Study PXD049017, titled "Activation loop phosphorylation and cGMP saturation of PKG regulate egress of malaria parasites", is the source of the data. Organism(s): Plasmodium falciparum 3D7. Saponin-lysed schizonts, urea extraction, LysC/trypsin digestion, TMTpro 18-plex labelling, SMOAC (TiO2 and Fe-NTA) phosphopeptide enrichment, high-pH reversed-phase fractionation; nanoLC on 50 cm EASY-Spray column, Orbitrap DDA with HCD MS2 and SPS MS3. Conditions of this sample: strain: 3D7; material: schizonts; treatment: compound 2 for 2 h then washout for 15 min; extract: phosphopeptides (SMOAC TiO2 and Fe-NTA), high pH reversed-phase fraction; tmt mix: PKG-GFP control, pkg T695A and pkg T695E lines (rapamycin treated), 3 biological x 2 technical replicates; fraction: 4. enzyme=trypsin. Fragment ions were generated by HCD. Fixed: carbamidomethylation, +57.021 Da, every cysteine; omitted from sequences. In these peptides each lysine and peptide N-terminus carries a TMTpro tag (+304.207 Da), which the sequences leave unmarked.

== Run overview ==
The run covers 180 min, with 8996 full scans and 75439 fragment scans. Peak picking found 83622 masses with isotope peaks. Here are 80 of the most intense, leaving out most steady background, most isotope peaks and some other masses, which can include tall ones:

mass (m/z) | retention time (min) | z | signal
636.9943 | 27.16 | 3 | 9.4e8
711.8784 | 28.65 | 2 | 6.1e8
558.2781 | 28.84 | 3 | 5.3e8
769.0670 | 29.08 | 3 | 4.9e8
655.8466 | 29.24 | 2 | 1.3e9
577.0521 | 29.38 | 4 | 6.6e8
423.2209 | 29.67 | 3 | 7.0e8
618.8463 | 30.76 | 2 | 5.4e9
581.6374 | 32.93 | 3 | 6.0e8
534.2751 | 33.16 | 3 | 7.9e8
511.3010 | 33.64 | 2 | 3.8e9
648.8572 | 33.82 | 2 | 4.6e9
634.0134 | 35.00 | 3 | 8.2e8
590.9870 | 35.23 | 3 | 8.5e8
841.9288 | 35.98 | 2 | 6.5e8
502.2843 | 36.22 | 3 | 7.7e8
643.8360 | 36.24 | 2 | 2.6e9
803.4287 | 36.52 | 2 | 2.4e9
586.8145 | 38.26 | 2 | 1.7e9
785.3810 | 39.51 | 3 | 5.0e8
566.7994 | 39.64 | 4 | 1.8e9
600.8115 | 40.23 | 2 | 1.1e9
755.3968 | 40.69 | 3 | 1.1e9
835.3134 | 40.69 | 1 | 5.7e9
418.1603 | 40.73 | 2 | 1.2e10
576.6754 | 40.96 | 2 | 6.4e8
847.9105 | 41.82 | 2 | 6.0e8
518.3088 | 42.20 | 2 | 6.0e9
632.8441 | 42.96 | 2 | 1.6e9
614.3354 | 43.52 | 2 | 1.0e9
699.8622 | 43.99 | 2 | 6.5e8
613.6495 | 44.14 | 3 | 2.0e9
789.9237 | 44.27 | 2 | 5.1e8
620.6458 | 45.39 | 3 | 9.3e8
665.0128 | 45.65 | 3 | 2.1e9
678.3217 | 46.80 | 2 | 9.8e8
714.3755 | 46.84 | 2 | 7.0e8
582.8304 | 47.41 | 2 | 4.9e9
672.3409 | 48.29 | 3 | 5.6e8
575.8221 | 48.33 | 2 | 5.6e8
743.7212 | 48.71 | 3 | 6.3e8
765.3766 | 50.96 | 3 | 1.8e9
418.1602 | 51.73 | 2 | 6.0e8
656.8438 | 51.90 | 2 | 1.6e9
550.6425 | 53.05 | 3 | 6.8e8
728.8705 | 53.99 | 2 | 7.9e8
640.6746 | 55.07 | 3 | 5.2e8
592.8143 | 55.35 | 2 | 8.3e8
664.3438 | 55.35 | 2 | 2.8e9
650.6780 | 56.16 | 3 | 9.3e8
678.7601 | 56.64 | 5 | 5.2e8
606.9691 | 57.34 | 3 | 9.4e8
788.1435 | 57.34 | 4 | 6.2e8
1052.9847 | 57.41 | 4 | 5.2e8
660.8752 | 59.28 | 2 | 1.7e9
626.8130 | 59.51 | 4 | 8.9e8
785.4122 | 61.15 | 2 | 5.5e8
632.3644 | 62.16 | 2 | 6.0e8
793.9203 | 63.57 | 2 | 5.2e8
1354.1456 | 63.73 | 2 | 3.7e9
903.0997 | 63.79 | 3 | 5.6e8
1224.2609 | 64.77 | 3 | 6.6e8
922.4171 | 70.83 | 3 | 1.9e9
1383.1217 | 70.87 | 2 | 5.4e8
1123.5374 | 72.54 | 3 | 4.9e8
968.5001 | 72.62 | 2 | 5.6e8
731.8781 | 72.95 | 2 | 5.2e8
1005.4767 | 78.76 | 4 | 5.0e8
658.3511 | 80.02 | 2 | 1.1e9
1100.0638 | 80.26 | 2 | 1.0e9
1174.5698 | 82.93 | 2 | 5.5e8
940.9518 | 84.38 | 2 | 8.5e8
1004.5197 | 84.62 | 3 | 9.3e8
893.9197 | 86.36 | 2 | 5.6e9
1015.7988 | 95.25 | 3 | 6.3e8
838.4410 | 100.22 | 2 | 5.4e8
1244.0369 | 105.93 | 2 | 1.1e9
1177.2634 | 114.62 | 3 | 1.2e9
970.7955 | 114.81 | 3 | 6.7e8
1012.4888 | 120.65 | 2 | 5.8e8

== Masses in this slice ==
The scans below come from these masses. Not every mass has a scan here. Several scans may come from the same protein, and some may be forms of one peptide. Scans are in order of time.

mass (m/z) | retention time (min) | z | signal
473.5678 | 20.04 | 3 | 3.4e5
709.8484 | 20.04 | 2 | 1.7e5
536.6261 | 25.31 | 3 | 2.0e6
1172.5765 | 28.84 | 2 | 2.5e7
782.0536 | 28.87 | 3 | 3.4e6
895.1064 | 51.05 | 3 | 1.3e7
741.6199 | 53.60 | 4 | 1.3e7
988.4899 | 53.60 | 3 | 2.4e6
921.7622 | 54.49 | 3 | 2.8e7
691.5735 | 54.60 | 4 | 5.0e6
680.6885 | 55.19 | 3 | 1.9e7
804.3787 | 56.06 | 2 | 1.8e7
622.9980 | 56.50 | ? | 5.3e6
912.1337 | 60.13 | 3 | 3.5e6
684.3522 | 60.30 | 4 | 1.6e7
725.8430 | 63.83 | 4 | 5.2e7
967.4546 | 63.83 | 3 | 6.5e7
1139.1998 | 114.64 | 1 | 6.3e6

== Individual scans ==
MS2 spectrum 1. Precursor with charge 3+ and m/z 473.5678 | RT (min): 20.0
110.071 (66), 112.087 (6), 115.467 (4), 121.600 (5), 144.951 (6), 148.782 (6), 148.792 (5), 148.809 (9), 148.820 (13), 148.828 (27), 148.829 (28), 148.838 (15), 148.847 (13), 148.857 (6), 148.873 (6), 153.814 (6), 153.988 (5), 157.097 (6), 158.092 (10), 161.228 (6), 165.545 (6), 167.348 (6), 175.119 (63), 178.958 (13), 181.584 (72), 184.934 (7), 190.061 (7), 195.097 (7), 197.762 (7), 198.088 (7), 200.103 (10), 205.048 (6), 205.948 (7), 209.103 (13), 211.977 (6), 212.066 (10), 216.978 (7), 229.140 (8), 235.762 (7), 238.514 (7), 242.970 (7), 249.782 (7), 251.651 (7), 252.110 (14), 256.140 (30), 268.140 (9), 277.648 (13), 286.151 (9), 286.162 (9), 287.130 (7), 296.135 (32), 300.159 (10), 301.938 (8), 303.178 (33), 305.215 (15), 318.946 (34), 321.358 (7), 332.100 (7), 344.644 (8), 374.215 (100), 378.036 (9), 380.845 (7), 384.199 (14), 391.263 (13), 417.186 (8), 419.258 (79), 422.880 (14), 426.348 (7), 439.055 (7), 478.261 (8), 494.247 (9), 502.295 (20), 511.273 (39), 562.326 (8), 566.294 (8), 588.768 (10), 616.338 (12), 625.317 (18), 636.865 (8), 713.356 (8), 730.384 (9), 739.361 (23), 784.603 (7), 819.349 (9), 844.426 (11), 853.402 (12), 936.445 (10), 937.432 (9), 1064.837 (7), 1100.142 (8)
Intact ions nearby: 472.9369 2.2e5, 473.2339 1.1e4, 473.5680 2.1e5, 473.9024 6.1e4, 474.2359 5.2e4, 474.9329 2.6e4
Match: NM[Oxidation]NNNHAQR
Probability correct: 99%
Protein: Rhoptry neck protein 4 (PF3D7_1116000, Q8IIK5)
Peaks accounted for:
* 175.12 = y1
* 303.18 = y2
* 374.22 = y3
* 511.27 = y4
* 256.14 = y4^2
* 625.32 = y5
* 739.36 = y6
* 853.40 = y7
* 419.26 = b1
* 566.29 = b2
* 158.09 = y1-NH3
* 286.15 = y2-NH3
* 494.25 = y4-NH3
* 936.45 = y8-CH4SO
* 502.30 = b2-CH4SO
* 616.34 = b3-CH4SO
* 730.38 = b4-CH4SO
* 844.43 = b5-CH4SO
* 391.26 = a1
* 110.07 = H immonium
* 112.09 = R-NH3 immonium
* 305.22 = whole tag

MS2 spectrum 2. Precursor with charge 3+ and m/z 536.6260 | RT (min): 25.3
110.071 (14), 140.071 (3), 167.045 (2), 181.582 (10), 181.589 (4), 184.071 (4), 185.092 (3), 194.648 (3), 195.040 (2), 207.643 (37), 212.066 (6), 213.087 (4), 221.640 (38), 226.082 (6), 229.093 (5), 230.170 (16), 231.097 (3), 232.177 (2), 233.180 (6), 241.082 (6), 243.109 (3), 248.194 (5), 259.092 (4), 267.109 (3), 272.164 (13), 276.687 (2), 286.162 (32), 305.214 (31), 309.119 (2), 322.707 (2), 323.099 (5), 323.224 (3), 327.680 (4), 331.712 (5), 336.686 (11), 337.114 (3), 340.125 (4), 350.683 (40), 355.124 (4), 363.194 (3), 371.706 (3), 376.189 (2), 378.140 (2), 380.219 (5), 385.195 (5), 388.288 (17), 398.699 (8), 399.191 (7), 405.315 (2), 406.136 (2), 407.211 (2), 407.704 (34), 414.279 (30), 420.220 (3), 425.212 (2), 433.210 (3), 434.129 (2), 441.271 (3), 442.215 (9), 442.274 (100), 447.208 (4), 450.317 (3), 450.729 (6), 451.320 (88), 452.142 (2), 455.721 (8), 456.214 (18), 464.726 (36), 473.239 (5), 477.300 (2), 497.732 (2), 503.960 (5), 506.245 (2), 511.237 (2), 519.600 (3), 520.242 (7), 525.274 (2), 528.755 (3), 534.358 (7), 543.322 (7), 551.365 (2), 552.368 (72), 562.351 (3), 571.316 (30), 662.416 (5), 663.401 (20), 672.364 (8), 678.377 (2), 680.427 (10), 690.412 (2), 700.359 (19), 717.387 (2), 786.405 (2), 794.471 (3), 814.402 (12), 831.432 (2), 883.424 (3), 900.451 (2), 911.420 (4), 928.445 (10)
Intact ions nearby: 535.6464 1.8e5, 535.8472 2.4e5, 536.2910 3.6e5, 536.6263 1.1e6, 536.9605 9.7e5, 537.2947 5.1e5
Match: HEENNQTK
Probability correct: 99%
Protein: Rhoptry neck protein 4 (PF3D7_1116000, Q8IIK5)
Peaks accounted for:
* 451.32 = y1
* 552.37 = y2
* 276.69 = y2^2
* 680.43 = y3
* 794.47 = y4
* 442.27 = b1
* 221.64 = b1^2
* 571.32 = b2
* 286.16 = b2^2
* 700.36 = b3
* 350.68 = b3^2
* 814.40 = b4
* 407.70 = b4^2
* 928.45 = b5
* 464.73 = b5^2
* 528.76 = b6^2
* 534.36 = y2-H2O
* 662.42 = y3-H2O
* 663.40 = y3-NH3
* 331.71 = y3-H2O^2
* 398.70 = b4-H2O^2
* 399.19 = b4-NH3^2
* 911.42 = b5-NH3
* 455.72 = b5-H2O^2
* 456.21 = b5-NH3^2
* 520.24 = b6-NH3^2
* 414.28 = a1
* 543.32 = a2
* 672.36 = a3
* 786.41 = a4
* 900.45 = a5
* 229.09 = internal-NN
* 231.10 = internal-EE-CO
* 241.08 = internal-EE-H2O
* 243.11 = internal-NQ
* 259.09 = internal-EE
* 110.07 = H immonium
* 305.21 = whole tag

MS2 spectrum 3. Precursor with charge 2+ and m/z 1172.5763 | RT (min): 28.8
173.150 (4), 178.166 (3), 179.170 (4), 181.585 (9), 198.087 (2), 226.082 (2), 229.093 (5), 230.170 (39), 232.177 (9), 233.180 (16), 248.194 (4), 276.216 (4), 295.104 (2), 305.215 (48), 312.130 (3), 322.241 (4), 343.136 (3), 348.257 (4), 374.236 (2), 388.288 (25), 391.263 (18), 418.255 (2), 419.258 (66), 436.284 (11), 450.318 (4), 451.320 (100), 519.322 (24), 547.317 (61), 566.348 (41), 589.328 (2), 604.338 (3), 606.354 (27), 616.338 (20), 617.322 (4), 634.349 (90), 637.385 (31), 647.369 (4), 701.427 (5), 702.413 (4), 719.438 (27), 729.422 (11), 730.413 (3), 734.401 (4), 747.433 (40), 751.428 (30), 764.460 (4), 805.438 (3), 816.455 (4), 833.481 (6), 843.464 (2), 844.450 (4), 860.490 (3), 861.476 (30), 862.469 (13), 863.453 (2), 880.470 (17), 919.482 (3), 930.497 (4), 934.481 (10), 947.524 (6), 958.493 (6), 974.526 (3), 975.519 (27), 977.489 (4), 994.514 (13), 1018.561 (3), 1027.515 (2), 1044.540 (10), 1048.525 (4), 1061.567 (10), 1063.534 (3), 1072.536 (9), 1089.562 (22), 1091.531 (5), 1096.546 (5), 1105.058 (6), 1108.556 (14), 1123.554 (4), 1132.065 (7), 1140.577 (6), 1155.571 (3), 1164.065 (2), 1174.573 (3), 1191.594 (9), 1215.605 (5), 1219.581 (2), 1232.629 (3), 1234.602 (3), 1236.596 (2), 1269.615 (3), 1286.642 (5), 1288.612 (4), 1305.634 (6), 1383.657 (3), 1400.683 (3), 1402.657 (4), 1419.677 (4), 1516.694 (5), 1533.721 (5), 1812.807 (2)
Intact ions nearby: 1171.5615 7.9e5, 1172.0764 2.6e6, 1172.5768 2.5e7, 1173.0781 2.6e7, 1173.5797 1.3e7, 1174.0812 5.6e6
Match: NQSINNNM[Oxidation]NNENADK
Probability correct: 99%
Protein: Rhoptry neck protein 4 (PF3D7_1116000, Q8IIK5)
Peaks accounted for:
* 451.32 = y1
* 566.35 = y2
* 637.39 = y3
* 751.43 = y4
* 880.47 = y5
* 994.51 = y6
* 1108.56 = y7
* 419.26 = b1
* 547.32 = b2
* 634.35 = b3
* 747.43 = b4
* 861.48 = b5
* 975.52 = b6
* 1089.56 = b7
* 1236.60 = b8
* 734.40 = y4-NH3
* 977.49 = y6-NH3
* 1091.53 = y7-NH3
* 1191.59 = y8-CH4SO
* 1305.63 = y9-CH4SO
* 1419.68 = y10-CH4SO
* 1533.72 = y11-CH4SO
* 616.34 = b3-H2O
* 617.32 = b3-NH3
* 729.42 = b4-H2O
* 730.41 = b4-NH3
* 843.46 = b5-H2O
* 844.45 = b5-NH3
* 958.49 = b6-NH3
* 1072.54 = b7-NH3
* 1219.58 = b8-NH3
* 1286.64 = b9-CH4SO
* 1400.68 = b10-CH4SO
* 391.26 = a1
* 519.32 = a2
* 606.35 = a3
* 719.44 = a4
* 833.48 = a5
* 947.52 = a6
* 1061.57 = a7
* 1140.58 = precursor-CH4SO^2
* 1164.07 = precursor-NH3^2
* 229.09 = internal-NN
* 343.14 = internal-NNN
* 305.22 = whole tag

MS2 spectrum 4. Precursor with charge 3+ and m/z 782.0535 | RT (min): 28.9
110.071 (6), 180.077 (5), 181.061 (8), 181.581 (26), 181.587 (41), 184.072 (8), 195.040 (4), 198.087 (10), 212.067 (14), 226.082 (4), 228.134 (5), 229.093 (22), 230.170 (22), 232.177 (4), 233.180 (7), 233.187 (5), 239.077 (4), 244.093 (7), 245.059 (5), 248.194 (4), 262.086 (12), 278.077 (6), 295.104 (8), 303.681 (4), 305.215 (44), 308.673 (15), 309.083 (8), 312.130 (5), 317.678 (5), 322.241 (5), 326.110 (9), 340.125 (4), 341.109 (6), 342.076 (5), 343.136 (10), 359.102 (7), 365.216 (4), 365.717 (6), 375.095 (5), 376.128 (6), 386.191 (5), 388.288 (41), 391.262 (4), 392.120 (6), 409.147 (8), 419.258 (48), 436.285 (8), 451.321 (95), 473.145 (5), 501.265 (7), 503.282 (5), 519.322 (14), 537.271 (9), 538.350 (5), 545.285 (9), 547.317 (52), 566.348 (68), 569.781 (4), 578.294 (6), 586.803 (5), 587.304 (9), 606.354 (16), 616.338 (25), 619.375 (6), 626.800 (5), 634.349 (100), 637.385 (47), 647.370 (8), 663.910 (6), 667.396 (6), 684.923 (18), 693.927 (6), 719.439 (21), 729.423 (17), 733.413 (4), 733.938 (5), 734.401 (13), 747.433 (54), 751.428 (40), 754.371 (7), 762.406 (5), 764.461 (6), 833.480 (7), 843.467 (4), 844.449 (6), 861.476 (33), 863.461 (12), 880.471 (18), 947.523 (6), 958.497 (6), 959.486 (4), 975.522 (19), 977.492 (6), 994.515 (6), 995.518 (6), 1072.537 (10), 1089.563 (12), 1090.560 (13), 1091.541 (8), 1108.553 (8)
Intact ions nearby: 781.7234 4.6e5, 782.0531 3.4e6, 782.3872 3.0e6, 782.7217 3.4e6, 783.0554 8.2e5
Same neutral mass as scan 3, in a different charge state and at about the same time. The peaks in common include scan 3's b7, y1, y2, y3, y4, y5, y6 and y7.
Match: NQSINNNM[Oxidation]NNENADK
Probability correct: 99%
Protein: Rhoptry neck protein 4 (PF3D7_1116000, Q8IIK5)
Peaks accounted for:
* 451.32 = y1
* 566.35 = y2
* 637.39 = y3
* 751.43 = y4
* 880.47 = y5
* 994.52 = y6
* 1108.55 = y7
* 419.26 = b1
* 547.32 = b2
* 634.35 = b3
* 747.43 = b4
* 861.48 = b5
* 975.52 = b6
* 1089.56 = b7
* 619.38 = y3-H2O
* 733.41 = y4-H2O
* 734.40 = y4-NH3
* 977.49 = y6-NH3
* 616.34 = b3-H2O
* 729.42 = b4-H2O
* 843.47 = b5-H2O
* 844.45 = b5-NH3
* 958.50 = b6-NH3
* 1072.54 = b7-NH3
* 391.26 = a1
* 519.32 = a2
* 606.35 = a3
* 719.44 = a4
* 833.48 = a5
* 947.52 = a6
* 226.08 = internal-NE-H2O
* 228.13 = internal-IN
* 229.09 = internal-NN
* 244.09 = internal-NE
* 262.09 = internal-NM[Oxidation]
* 343.14 = internal-NNN
* 376.13 = internal-NNM[Oxidation]
* 305.22 = whole tag
* 995.52 = y6 isotope
* 1090.56 = b7 isotope

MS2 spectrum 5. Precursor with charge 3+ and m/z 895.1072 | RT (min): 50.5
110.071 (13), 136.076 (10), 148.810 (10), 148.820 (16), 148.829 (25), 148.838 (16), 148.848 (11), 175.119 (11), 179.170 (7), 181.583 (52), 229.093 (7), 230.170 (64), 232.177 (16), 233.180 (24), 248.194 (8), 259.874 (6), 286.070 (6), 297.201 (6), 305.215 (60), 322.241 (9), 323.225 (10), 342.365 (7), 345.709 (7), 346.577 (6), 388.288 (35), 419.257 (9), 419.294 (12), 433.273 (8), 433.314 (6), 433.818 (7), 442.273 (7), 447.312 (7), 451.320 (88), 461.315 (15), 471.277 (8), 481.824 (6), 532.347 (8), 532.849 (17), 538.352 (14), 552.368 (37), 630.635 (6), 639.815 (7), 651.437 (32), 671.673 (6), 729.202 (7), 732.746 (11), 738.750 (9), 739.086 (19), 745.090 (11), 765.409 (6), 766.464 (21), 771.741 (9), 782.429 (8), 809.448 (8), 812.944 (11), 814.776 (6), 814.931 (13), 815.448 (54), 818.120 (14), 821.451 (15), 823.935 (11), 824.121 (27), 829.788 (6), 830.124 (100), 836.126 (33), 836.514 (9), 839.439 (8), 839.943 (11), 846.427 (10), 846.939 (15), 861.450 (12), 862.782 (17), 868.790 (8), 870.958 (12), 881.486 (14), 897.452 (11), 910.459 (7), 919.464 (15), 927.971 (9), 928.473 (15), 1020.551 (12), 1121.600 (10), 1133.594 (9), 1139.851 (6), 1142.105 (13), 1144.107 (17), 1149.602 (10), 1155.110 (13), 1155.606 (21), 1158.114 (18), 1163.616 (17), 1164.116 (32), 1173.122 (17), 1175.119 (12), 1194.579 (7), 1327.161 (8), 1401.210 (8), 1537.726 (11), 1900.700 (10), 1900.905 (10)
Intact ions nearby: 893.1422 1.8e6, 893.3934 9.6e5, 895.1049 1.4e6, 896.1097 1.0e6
Match: RKTS[Phospho]TES[Phospho]EDDDVTK
Probability correct: 65%
Close rivals: RKT[Phospho]STES[Phospho]EDDDVTK, 15%; RKTS[Phospho]T[Phospho]ESEDDDVTK, 15%
The doubt is over which residue is modified.
Protein: Uncharacterized protein (PF3D7_0521000, Q8I3Q2)
Peaks accounted for (first sequence):
* 451.32 = y1
* 552.37 = y2
* 651.44 = y3
* 766.46 = y4
* 881.49 = y5
* 461.32 = b1
* 447.31 = b2^2
* 1194.58 = y8-H3PO4
* 532.35 = b4-H3PO4^2
* 305.22 = whole tag

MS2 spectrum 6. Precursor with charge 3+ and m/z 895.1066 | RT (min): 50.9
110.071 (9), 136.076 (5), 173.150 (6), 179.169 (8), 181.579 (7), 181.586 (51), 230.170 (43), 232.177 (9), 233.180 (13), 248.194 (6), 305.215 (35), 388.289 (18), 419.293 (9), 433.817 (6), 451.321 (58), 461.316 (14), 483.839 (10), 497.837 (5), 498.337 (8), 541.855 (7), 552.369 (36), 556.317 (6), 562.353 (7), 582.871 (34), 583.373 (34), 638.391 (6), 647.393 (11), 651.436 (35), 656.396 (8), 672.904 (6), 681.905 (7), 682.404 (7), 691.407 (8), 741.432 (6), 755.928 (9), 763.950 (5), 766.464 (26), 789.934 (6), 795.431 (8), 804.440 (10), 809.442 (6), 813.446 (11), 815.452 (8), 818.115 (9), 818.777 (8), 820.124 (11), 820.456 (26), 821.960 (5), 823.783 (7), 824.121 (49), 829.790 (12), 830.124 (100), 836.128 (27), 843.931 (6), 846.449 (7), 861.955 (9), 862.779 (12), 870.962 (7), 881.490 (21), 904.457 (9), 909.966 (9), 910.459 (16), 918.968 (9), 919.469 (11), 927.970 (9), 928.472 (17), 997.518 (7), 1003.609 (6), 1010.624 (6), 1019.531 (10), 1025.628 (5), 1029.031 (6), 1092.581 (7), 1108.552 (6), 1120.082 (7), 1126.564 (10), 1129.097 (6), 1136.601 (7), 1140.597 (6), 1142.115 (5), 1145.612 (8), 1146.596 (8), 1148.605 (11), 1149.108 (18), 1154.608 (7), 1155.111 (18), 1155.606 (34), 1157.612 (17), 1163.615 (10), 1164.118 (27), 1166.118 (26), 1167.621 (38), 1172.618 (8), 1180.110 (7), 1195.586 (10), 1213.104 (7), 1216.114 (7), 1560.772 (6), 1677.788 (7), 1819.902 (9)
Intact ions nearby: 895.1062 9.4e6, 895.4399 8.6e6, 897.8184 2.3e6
Match: RKTST[Phospho]ES[Phospho]EDDDVTK
Probability correct: 70%
Close rivals: RKTS[Phospho]TES[Phospho]EDDDVTK, 25%
The doubt is over which residue is modified.
Protein: Uncharacterized protein (PF3D7_0521000, Q8I3Q2)
Peaks accounted for (first sequence):
* 451.32 = y1
* 552.37 = y2
* 651.44 = y3
* 766.46 = y4
* 881.49 = y5
* 461.32 = b1
* 497.84 = b3^2
* 582.87 = b5-H3PO4^2
* 647.39 = b6-H3PO4^2
* 305.22 = whole tag
* 583.37 = b5-H3PO4^2 isotope

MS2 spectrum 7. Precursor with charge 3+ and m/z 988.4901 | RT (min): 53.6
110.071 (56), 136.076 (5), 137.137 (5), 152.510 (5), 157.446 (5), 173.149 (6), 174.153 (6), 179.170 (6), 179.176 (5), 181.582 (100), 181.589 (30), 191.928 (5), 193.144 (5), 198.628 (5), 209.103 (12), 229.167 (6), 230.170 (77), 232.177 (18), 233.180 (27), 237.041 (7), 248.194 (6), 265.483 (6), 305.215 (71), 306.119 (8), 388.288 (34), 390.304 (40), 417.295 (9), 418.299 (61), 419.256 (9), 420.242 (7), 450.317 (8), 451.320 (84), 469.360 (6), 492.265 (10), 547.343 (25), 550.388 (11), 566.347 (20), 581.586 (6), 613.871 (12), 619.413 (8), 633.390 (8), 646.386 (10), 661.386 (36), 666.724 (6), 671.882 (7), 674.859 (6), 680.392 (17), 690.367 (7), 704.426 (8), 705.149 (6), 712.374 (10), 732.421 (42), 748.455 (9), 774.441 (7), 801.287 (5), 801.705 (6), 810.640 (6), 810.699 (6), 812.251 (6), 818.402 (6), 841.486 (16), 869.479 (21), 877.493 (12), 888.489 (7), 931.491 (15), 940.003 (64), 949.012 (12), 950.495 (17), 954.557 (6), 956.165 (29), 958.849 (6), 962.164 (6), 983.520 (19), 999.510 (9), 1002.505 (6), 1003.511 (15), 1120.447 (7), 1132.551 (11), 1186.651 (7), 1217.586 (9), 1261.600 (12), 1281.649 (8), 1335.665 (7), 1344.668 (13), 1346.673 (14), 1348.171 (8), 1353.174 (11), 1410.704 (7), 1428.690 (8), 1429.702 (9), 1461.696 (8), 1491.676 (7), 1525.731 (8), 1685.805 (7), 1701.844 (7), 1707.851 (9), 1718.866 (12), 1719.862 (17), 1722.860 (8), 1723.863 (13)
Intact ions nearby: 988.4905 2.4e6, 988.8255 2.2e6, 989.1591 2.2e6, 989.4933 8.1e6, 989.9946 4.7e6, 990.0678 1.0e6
Match: IENAHNLS[Phospho]DEDDNKNDK
Probability correct: 99%
Protein: Uncharacterized protein (PF3D7_0521000, Q8I3Q2)
Peaks accounted for:
* 451.32 = y1
* 566.35 = y2
* 680.39 = y3
* 613.87 = y5^2
* 418.30 = b1
* 547.34 = b2
* 661.39 = b3
* 732.42 = b4
* 869.48 = b5
* 983.52 = b6
* 492.27 = b6^2
* 390.30 = a1
* 633.39 = a3
* 704.43 = a4
* 841.49 = a5
* 110.07 = H immonium
* 305.22 = whole tag

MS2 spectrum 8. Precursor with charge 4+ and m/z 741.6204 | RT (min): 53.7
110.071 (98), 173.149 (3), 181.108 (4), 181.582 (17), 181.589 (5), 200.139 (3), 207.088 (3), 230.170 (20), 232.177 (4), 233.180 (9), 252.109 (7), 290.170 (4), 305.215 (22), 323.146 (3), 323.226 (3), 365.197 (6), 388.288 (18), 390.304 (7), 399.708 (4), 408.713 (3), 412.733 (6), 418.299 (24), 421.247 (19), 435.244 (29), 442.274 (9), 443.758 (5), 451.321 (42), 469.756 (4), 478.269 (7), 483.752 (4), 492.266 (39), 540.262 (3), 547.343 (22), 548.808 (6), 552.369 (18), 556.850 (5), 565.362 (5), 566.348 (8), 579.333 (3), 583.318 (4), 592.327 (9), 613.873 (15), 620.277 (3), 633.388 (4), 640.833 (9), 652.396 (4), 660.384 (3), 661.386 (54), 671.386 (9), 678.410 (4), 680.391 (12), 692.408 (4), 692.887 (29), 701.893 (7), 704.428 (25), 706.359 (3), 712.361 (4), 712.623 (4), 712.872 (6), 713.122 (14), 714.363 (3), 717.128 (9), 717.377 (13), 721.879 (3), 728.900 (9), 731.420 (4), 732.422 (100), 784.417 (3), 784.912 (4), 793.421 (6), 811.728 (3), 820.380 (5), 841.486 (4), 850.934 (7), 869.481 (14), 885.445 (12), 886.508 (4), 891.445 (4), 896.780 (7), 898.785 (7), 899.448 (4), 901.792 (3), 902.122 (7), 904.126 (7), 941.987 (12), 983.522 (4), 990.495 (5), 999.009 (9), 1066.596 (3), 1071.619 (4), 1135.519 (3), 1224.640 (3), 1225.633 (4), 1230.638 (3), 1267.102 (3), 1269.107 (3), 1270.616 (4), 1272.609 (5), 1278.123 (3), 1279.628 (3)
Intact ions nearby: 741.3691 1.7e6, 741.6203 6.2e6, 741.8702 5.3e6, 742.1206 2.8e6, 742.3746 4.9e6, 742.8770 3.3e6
The same neutral mass as scan 7, in a different charge state and at about the same time. The peaks in common include that scan's b4, b5, b6, b6^2, y1, y2, y3 and y5^2.
Match: IENAHNLS[Phospho]DEDDNKNDK
Probability correct: 99%
Protein: Uncharacterized protein (PF3D7_0521000, Q8I3Q2)
Peaks accounted for:
* 451.32 = y1
* 566.35 = y2
* 680.39 = y3
* 556.85 = y4^2
* 613.87 = y5^2
* 671.39 = y6^2
* 728.90 = y7^2
* 793.42 = y8^2
* 850.93 = y9^2
* 418.30 = b1
* 547.34 = b2
* 661.39 = b3
* 732.42 = b4
* 869.48 = b5
* 435.24 = b5^2
* 983.52 = b6
* 492.27 = b6^2
* 548.81 = b7^2
* 784.42 = y8-H2O^2
* 784.91 = y8-NH3^2
* 885.45 = y10-H3PO4^2
* 941.99 = y11-H3PO4^2
* 999.01 = y12-H3PO4^2
* 483.75 = b6-NH3^2
* 583.32 = b8-H3PO4^2
* 640.83 = b9-H3PO4^2
* 820.38 = b12-H3PO4^2
* 390.30 = a1
* 633.39 = a3
* 704.43 = a4
* 841.49 = a5
* 717.13 = precursor-H3PO4^4
* 252.11 = internal-HN
* 323.15 = internal-NAH
* 365.20 = internal-HNL
* 110.07 = H immonium
* 305.22 = whole tag
* 717.38 = precursor-H3PO4^4 isotope

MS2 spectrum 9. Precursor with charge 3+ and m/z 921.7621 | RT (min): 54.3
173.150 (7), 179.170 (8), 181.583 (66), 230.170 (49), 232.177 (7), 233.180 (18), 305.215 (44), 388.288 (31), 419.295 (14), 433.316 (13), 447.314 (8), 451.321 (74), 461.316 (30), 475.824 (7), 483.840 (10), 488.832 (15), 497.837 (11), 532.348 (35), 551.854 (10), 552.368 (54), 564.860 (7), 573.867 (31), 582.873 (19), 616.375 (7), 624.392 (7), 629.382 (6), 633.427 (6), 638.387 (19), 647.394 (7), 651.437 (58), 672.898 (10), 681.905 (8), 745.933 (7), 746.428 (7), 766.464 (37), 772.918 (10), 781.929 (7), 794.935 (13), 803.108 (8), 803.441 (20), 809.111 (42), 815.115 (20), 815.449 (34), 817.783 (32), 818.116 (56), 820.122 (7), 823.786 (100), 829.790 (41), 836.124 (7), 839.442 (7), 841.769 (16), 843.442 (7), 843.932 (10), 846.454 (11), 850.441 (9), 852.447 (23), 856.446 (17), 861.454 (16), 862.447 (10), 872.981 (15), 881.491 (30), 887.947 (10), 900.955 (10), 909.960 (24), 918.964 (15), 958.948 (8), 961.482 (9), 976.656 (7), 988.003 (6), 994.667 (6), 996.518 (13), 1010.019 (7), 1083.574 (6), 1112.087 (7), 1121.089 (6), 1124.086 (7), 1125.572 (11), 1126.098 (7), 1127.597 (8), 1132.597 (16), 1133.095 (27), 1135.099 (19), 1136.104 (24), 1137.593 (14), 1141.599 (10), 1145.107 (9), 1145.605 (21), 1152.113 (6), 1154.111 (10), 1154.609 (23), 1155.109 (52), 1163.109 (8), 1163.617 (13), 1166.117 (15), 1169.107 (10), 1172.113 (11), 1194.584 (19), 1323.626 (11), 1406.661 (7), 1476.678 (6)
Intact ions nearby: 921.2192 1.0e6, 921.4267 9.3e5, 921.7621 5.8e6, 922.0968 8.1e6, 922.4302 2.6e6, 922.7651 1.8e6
Match: RKTS[Phospho]T[Phospho]ES[Phospho]EDDDVTK
Probability correct: 90%
Protein: Uncharacterized protein (PF3D7_0521000, Q8I3Q2)
Peaks accounted for:
* 451.32 = y1
* 552.37 = y2
* 651.44 = y3
* 766.46 = y4
* 881.49 = y5
* 996.52 = y6
* 461.32 = b1
* 447.31 = b2^2
* 994.67 = b3
* 497.84 = b3^2
* 633.43 = y3-H2O
* 1194.58 = y8-H3PO4
* 1323.63 = y9-H3PO4
* 976.66 = b3-H2O
* 488.83 = b3-H2O^2
* 532.35 = b4-H3PO4^2
* 433.32 = a1
* 305.22 = whole tag

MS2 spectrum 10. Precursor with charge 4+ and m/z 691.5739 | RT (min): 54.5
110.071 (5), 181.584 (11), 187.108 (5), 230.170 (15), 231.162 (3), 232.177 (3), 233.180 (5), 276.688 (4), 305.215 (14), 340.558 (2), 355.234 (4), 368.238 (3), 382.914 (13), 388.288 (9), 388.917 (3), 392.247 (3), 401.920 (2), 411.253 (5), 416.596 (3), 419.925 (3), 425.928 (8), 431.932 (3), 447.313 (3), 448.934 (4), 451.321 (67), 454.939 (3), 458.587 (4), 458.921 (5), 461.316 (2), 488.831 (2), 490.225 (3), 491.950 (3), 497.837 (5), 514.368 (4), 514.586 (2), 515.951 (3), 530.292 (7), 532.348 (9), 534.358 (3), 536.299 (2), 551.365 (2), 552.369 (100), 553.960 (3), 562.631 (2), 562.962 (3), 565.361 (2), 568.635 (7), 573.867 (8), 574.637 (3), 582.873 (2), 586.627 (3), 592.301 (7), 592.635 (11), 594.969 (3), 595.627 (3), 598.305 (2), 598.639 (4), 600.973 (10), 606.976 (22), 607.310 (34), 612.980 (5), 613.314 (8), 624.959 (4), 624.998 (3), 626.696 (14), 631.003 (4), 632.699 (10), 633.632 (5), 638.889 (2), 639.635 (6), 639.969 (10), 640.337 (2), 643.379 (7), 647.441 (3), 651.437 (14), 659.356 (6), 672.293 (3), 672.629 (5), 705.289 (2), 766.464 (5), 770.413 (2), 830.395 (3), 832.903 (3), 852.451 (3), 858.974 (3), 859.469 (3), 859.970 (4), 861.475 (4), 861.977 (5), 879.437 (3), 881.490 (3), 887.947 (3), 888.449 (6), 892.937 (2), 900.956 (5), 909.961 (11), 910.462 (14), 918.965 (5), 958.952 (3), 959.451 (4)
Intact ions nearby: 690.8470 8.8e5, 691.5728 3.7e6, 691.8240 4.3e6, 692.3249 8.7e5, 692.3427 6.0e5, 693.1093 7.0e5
Same neutral mass as scan 9, in a different charge state and at about the same time. Shared peaks include that scan's b1, b2^2, b3^2, y1, y2, y3, y4 and y5.
Match: RKTS[Phospho]T[Phospho]ES[Phospho]EDDDVTK
Probability correct: 75%
Close rivals: RKT[Phospho]ST[Phospho]ES[Phospho]EDDDVTK, 15%
The doubt is over which residue is modified.
Protein: Uncharacterized protein (PF3D7_0521000, Q8I3Q2)
Peaks accounted for (first sequence):
* 451.32 = y1
* 552.37 = y2
* 276.69 = y2^2
* 651.44 = y3
* 766.46 = y4
* 881.49 = y5
* 461.32 = b1
* 231.16 = b1^2
* 447.31 = b2^2
* 497.84 = b3^2
* 534.36 = y2-H2O
* 488.83 = b3-H2O^2
* 532.35 = b4-H3PO4^2
* 305.22 = whole tag

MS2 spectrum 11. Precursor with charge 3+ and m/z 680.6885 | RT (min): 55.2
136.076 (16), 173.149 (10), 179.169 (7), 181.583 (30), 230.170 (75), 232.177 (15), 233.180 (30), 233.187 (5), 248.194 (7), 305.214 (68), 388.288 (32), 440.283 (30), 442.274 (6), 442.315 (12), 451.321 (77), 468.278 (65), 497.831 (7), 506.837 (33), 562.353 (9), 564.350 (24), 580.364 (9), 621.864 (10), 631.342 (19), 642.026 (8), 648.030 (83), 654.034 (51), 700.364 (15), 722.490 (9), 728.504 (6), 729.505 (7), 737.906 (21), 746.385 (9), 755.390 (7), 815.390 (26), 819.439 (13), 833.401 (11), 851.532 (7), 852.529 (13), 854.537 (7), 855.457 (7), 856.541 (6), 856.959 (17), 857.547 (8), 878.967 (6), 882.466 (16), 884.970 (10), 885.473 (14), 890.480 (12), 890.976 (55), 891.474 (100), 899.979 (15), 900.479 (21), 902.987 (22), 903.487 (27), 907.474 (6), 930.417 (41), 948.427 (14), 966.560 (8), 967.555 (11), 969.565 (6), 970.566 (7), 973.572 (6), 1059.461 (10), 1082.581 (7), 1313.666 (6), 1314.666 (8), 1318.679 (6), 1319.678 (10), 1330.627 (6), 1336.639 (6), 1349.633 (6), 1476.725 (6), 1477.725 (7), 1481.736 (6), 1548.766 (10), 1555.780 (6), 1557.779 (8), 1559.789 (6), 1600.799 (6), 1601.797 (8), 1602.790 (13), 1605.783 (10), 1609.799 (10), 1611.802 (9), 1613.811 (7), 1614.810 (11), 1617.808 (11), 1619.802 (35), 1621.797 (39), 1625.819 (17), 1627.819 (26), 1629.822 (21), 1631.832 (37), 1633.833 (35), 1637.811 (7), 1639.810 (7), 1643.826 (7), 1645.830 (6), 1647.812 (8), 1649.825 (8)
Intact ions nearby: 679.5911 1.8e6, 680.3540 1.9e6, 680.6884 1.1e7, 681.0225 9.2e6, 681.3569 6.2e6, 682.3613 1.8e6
Match: YYS[Phospho]DDEKK
Probability correct: 99%
Protein: Uncharacterized protein (PF3D7_0521000, Q8I3Q2)
Peaks accounted for:
* 451.32 = y1
* 442.32 = y2^2
* 506.84 = y3^2
* 564.35 = y4^2
* 621.86 = y5^2
* 468.28 = b1
* 631.34 = b2
* 497.83 = y3-H2O^2
* 737.91 = y7-H3PO4^2
* 700.36 = b3-H3PO4
* 815.39 = b4-H3PO4
* 930.42 = b5-H3PO4
* 1059.46 = b6-H3PO4
* 746.39 = b7-H3PO4^2
* 440.28 = a1
* 648.03 = precursor-H3PO4^3
* 136.08 = Y immonium
* 305.21 = whole tag

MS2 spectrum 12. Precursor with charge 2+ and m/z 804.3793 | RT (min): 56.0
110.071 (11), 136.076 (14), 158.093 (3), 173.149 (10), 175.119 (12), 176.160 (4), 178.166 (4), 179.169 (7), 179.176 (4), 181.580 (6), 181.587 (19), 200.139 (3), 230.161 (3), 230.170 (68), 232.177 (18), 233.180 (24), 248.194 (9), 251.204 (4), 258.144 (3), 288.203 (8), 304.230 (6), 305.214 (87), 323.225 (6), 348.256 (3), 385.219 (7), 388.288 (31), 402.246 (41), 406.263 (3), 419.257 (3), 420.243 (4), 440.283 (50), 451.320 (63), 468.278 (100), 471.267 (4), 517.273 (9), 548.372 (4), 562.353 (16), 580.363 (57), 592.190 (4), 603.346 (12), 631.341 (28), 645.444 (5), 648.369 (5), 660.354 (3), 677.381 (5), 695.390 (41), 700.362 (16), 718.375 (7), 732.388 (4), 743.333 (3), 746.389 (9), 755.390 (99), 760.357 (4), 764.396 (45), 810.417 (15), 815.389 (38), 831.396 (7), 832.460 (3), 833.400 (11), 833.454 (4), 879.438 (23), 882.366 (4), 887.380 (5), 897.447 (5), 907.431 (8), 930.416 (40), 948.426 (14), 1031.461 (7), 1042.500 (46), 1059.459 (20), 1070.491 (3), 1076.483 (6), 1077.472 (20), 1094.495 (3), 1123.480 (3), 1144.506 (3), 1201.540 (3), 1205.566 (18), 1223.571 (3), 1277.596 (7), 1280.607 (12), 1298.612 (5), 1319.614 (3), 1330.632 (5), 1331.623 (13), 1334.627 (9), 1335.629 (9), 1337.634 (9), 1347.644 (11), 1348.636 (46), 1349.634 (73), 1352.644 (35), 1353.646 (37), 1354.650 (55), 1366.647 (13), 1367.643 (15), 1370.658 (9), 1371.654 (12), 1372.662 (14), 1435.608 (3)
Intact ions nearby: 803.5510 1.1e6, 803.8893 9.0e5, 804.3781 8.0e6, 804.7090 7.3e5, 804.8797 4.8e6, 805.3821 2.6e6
Compared with scan 11, this peptide measures about 432.30 Da lighter. Recurring here: that scan's b1, b2 and y1.
Match: YYS[Phospho]DDEK
Probability correct: 99%
Protein: Uncharacterized protein (PF3D7_0521000, Q8I3Q2)
Peaks accounted for:
* 451.32 = y1
* 580.36 = y2
* 695.39 = y3
* 810.42 = y4
* 468.28 = b1
* 631.34 = b2
* 562.35 = y2-H2O
* 677.38 = y3-H2O
* 879.44 = y5-H3PO4
* 1042.50 = y6-H3PO4
* 700.36 = b3-H3PO4
* 815.39 = b4-H3PO4
* 930.42 = b5-H3PO4
* 1059.46 = b6-H3PO4
* 440.28 = a1
* 603.35 = a2
* 755.39 = precursor-H3PO4^2
* 136.08 = Y immonium
* 305.21 = whole tag

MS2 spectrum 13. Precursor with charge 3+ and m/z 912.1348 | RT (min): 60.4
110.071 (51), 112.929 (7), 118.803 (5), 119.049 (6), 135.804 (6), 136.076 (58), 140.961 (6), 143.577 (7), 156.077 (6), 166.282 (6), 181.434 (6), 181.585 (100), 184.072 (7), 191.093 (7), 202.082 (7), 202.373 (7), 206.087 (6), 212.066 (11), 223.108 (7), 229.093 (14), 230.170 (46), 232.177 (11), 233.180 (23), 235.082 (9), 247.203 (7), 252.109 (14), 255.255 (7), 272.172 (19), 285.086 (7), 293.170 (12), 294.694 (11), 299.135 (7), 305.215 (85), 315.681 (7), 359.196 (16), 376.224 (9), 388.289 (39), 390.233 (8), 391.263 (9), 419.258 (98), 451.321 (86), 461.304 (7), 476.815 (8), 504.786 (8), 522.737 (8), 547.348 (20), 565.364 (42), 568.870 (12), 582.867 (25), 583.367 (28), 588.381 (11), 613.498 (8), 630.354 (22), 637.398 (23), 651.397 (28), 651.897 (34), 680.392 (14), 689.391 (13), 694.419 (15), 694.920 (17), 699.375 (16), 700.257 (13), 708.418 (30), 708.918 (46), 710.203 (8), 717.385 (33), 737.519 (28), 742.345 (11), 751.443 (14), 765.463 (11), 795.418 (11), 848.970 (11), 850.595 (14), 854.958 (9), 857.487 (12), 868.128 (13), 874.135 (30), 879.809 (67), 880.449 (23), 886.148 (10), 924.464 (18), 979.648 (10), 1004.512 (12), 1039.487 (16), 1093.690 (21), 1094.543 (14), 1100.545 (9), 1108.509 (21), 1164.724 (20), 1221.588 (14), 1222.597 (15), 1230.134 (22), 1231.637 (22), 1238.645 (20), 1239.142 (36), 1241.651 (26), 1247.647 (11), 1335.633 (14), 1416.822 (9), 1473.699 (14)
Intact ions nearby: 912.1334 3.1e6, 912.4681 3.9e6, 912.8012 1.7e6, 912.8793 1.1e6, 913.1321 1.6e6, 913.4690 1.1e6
Match: KIENAHNLS[Phospho]DEDDNK
Probability correct: 99%
Protein: Uncharacterized protein (PF3D7_0521000, Q8I3Q2)
Peaks accounted for:
* 451.32 = y1
* 565.36 = y2
* 680.39 = y3
* 795.42 = y4
* 924.46 = y5
* 1039.49 = y6
* 737.52 = b1
* 850.60 = b2
* 979.65 = b3
* 1093.69 = b4
* 547.35 = b4^2
* 1164.72 = b5
* 582.87 = b5^2
* 651.40 = b6^2
* 708.42 = b7^2
* 1108.51 = y7-H3PO4
* 1221.59 = y8-H3PO4
* 1335.63 = y9-H3PO4
* 110.07 = H immonium
* 305.22 = whole tag
* 583.37 = b5^2 isotope
* 651.90 = b6^2 isotope
* 708.92 = b7^2 isotope
* 1222.60 = y8-H3PO4 isotope

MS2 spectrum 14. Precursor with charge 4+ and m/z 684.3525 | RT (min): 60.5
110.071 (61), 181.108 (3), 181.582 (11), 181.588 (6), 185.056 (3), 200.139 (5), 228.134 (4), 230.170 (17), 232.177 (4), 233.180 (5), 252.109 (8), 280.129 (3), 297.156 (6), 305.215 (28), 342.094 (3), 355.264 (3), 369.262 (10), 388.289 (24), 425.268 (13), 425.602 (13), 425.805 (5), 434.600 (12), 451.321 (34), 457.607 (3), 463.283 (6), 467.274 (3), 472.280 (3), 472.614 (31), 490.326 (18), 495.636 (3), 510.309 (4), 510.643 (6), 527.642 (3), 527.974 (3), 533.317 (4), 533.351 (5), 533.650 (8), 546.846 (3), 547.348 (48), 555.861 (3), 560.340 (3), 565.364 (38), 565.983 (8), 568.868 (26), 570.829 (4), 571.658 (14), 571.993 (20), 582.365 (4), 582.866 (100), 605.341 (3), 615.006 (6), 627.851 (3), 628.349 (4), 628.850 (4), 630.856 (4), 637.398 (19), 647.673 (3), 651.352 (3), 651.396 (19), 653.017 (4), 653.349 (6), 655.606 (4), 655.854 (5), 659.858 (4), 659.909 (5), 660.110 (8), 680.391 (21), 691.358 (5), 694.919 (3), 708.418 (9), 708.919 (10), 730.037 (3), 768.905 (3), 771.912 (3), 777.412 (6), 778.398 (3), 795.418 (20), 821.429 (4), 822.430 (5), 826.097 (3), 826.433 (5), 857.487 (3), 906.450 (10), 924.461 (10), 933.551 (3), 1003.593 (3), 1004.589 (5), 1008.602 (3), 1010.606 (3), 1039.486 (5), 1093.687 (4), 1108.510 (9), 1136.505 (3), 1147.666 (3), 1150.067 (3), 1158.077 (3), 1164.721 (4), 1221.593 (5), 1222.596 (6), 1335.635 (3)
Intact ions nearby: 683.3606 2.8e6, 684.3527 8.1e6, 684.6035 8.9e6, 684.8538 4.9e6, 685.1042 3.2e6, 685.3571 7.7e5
Same neutral mass as scan 13, in a different charge state and at about the same time. Recurring here: scan 13's b6^2, b7^2, y1, y2, y3, y4, y5 and y6.
Match: KIENAHNLS[Phospho]DEDDNK
Probability correct: 99%
Protein: Uncharacterized protein (PF3D7_0521000, Q8I3Q2)
Peaks accounted for:
* 451.32 = y1
* 565.36 = y2
* 680.39 = y3
* 795.42 = y4
* 924.46 = y5
* 1039.49 = y6
* 369.26 = b1^2
* 425.81 = b2^2
* 490.33 = b3^2
* 1093.69 = b4
* 547.35 = b4^2
* 1164.72 = b5
* 582.87 = b5^2
* 651.40 = b6^2
* 434.60 = b6^3
* 708.42 = b7^2
* 472.61 = b7^3
* 510.31 = b8^3
* 777.41 = y4-H2O
* 778.40 = y4-NH3
* 906.45 = y5-H2O
* 1108.51 = y7-H3PO4
* 1221.59 = y8-H3PO4
* 1335.64 = y9-H3PO4
* 659.86 = precursor-H3PO4^4
* 200.14 = internal-NL-CO
* 228.13 = internal-NL
* 252.11 = internal-HN
* 110.07 = H immonium
* 305.22 = whole tag
* 510.64 = b8^3 isotope
* 660.11 = precursor-H3PO4^4 isotope
* 708.92 = b7^2 isotope
* 1222.60 = y8-H3PO4 isotope

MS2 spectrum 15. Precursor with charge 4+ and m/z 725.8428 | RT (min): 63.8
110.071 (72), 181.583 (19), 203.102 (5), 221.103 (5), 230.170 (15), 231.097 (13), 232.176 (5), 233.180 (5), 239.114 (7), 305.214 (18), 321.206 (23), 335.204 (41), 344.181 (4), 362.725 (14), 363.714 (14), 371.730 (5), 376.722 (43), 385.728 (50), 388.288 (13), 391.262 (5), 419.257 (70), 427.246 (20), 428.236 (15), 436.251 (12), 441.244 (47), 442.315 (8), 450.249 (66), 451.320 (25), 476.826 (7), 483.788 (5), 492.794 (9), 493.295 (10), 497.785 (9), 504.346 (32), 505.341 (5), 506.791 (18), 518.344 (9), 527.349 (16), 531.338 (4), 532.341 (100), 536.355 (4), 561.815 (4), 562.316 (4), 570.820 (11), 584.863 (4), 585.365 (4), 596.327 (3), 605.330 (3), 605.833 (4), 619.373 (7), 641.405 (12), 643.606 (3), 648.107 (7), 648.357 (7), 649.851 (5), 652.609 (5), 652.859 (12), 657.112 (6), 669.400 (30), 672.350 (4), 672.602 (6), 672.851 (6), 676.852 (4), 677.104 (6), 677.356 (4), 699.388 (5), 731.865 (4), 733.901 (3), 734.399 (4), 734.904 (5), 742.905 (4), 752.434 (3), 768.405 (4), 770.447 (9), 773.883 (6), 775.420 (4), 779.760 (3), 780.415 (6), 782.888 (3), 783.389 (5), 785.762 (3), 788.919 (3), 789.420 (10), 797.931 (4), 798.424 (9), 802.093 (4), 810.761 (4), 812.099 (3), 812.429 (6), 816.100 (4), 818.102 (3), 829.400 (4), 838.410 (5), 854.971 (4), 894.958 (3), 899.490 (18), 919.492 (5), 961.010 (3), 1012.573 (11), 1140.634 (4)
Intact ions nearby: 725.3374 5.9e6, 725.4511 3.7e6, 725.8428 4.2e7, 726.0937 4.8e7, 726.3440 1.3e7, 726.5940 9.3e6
Match: NIHTEIQS[Phospho]CS[Phospho]DTS[Phospho]KK
Probability correct: 90%
Close rivals: NIHTEIQS[Phospho]CS[Phospho]DT[Phospho]SKK, 5%
The doubt is over which residue is modified.
Protein: Uncharacterized protein (PF3D7_0521000, Q8I3Q2)
Peaks accounted for (first sequence):
* 451.32 = y1
* 442.32 = y2^2
* 419.26 = b1
* 532.34 = b2
* 669.40 = b3
* 335.20 = b3^2
* 770.45 = b4
* 385.73 = b4^2
* 899.49 = b5
* 450.25 = b5^2
* 1012.57 = b6
* 506.79 = b6^2
* 1140.63 = b7
* 570.82 = b7^2
* 476.83 = y3-H3PO4^2
* 527.35 = y4-H3PO4^2
* 584.86 = y5-H3PO4^2
* 752.43 = b4-H2O
* 376.72 = b4-H2O^2
* 441.24 = b5-H2O^2
* 497.79 = b6-H2O^2
* 561.82 = b7-H2O^2
* 605.33 = b8-H3PO4^2
* 391.26 = a1
* 504.35 = a2
* 641.41 = a3
* 203.10 = internal-TE-CO
* 221.10 = internal-HT-H2O
* 231.10 = internal-TE
* 239.11 = internal-HT
* 344.18 = internal-TEI
* 110.07 = H immonium
* 305.21 = whole tag
* 562.32 = b7-H2O^2 isotope
* 585.37 = y5-H3PO4^2 isotope
* 605.83 = b8-H3PO4^2 isotope

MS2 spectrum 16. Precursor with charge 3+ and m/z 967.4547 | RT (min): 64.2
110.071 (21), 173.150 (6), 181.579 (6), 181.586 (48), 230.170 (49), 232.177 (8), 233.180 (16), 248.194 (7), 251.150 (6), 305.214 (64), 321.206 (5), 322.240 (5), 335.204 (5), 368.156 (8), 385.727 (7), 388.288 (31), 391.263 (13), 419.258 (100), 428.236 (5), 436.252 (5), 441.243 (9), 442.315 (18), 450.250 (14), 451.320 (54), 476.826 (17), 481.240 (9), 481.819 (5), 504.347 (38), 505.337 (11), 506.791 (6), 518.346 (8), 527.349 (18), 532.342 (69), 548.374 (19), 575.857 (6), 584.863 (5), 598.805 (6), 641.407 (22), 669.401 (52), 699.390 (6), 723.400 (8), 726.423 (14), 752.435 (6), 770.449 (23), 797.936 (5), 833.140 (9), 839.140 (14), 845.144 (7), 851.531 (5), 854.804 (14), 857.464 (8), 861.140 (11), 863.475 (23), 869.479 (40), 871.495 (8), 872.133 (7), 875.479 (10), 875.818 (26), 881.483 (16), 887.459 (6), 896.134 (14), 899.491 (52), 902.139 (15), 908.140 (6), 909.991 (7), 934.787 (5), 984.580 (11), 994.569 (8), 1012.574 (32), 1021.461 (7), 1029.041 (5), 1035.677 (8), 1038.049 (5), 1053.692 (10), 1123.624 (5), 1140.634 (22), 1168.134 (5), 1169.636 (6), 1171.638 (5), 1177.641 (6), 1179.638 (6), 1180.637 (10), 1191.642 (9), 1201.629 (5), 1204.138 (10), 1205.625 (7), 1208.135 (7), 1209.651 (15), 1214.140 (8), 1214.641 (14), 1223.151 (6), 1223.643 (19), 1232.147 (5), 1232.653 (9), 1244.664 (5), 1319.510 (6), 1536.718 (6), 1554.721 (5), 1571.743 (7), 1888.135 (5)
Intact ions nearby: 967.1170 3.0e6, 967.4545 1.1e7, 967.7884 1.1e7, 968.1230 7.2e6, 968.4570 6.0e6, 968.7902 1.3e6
Same neutral mass as scan 15, at another charge and at about the same time. Shared peaks include scan 15's b4^2, b5, b5^2, b6, b6^2, b7, y1 and y2^2.
Match: NIHTEIQS[Phospho]CS[Phospho]DTS[Phospho]KK
Probability correct: 95%
Protein: Uncharacterized protein (PF3D7_0521000, Q8I3Q2)
Peaks accounted for:
* 451.32 = y1
* 442.32 = y2^2
* 419.26 = b1
* 532.34 = b2
* 669.40 = b3
* 335.20 = b3^2
* 770.45 = b4
* 385.73 = b4^2
* 899.49 = b5
* 450.25 = b5^2
* 1012.57 = b6
* 506.79 = b6^2
* 1140.63 = b7
* 476.83 = y3-H3PO4^2
* 1053.69 = y4-H3PO4
* 527.35 = y4-H3PO4^2
* 584.86 = y5-H3PO4^2
* 752.44 = b4-H2O
* 881.48 = b5-H2O
* 441.24 = b5-H2O^2
* 994.57 = b6-H2O
* 1209.65 = b8-H3PO4
* 391.26 = a1
* 504.35 = a2
* 641.41 = a3
* 871.50 = a5
* 984.58 = a6
* 934.79 = precursor-H3PO4^3
* 251.15 = internal-IH
* 368.16 = internal-HTE
* 481.24 = internal-IHTE
* 110.07 = H immonium
* 305.21 = whole tag

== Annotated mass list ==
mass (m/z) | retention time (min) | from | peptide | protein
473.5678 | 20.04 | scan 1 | NM[Oxidation]NNNHAQR | Rhoptry neck protein 4 (Q8IIK5)
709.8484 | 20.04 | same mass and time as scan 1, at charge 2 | NM[Oxidation]NNNHAQR | Rhoptry neck protein 4 (Q8IIK5)
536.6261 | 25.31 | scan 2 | HEENNQTK | Rhoptry neck protein 4 (Q8IIK5)
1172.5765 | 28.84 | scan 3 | NQSINNNM[Oxidation]NNENADK | Rhoptry neck protein 4 (Q8IIK5)
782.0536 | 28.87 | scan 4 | NQSINNNM[Oxidation]NNENADK | Rhoptry neck protein 4 (Q8IIK5)
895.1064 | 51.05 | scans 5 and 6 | RKTST[Phospho]ES[Phospho]EDDDVTK (site uncertain) | Uncharacterized protein (Q8I3Q2)
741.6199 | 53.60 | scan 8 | IENAHNLS[Phospho]DEDDNKNDK | Uncharacterized protein (Q8I3Q2)
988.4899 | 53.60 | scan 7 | IENAHNLS[Phospho]DEDDNKNDK | Uncharacterized protein (Q8I3Q2)
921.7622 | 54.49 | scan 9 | RKTS[Phospho]T[Phospho]ES[Phospho]EDDDVTK | Uncharacterized protein (Q8I3Q2)
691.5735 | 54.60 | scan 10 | RKTS[Phospho]T[Phospho]ES[Phospho]EDDDVTK (site uncertain) | Uncharacterized protein (Q8I3Q2)
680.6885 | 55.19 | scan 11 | YYS[Phospho]DDEKK | Uncharacterized protein (Q8I3Q2)
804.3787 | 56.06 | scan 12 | YYS[Phospho]DDEK | Uncharacterized protein (Q8I3Q2)
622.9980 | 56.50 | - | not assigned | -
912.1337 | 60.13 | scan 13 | KIENAHNLS[Phospho]DEDDNK | Uncharacterized protein (Q8I3Q2)
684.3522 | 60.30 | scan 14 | KIENAHNLS[Phospho]DEDDNK | Uncharacterized protein (Q8I3Q2)
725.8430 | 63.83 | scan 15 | NIHTEIQS[Phospho]CS[Phospho]DTS[Phospho]KK (site uncertain) | Uncharacterized protein (Q8I3Q2)
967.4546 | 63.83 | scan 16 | NIHTEIQS[Phospho]CS[Phospho]DTS[Phospho]KK | Uncharacterized protein (Q8I3Q2)
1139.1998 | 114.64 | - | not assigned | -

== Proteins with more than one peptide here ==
- Scans 1, 2, 3 and 4: 3 peptides of Rhoptry neck protein 4 (PF3D7_1116000, Q8IIK5). These scans cover residues 143-150, 205-219 and 715-723 of its 1201 residues.
- Scans 5, 6, 7, 8, 9, 10, 11, 12, 13, 14, 15 and 16: 6 peptides of Uncharacterized protein (PF3D7_0521000, Q8I3Q2). These scans cover residues 75-88, 162-169, 196-213 and 241-255 of its 518 residues.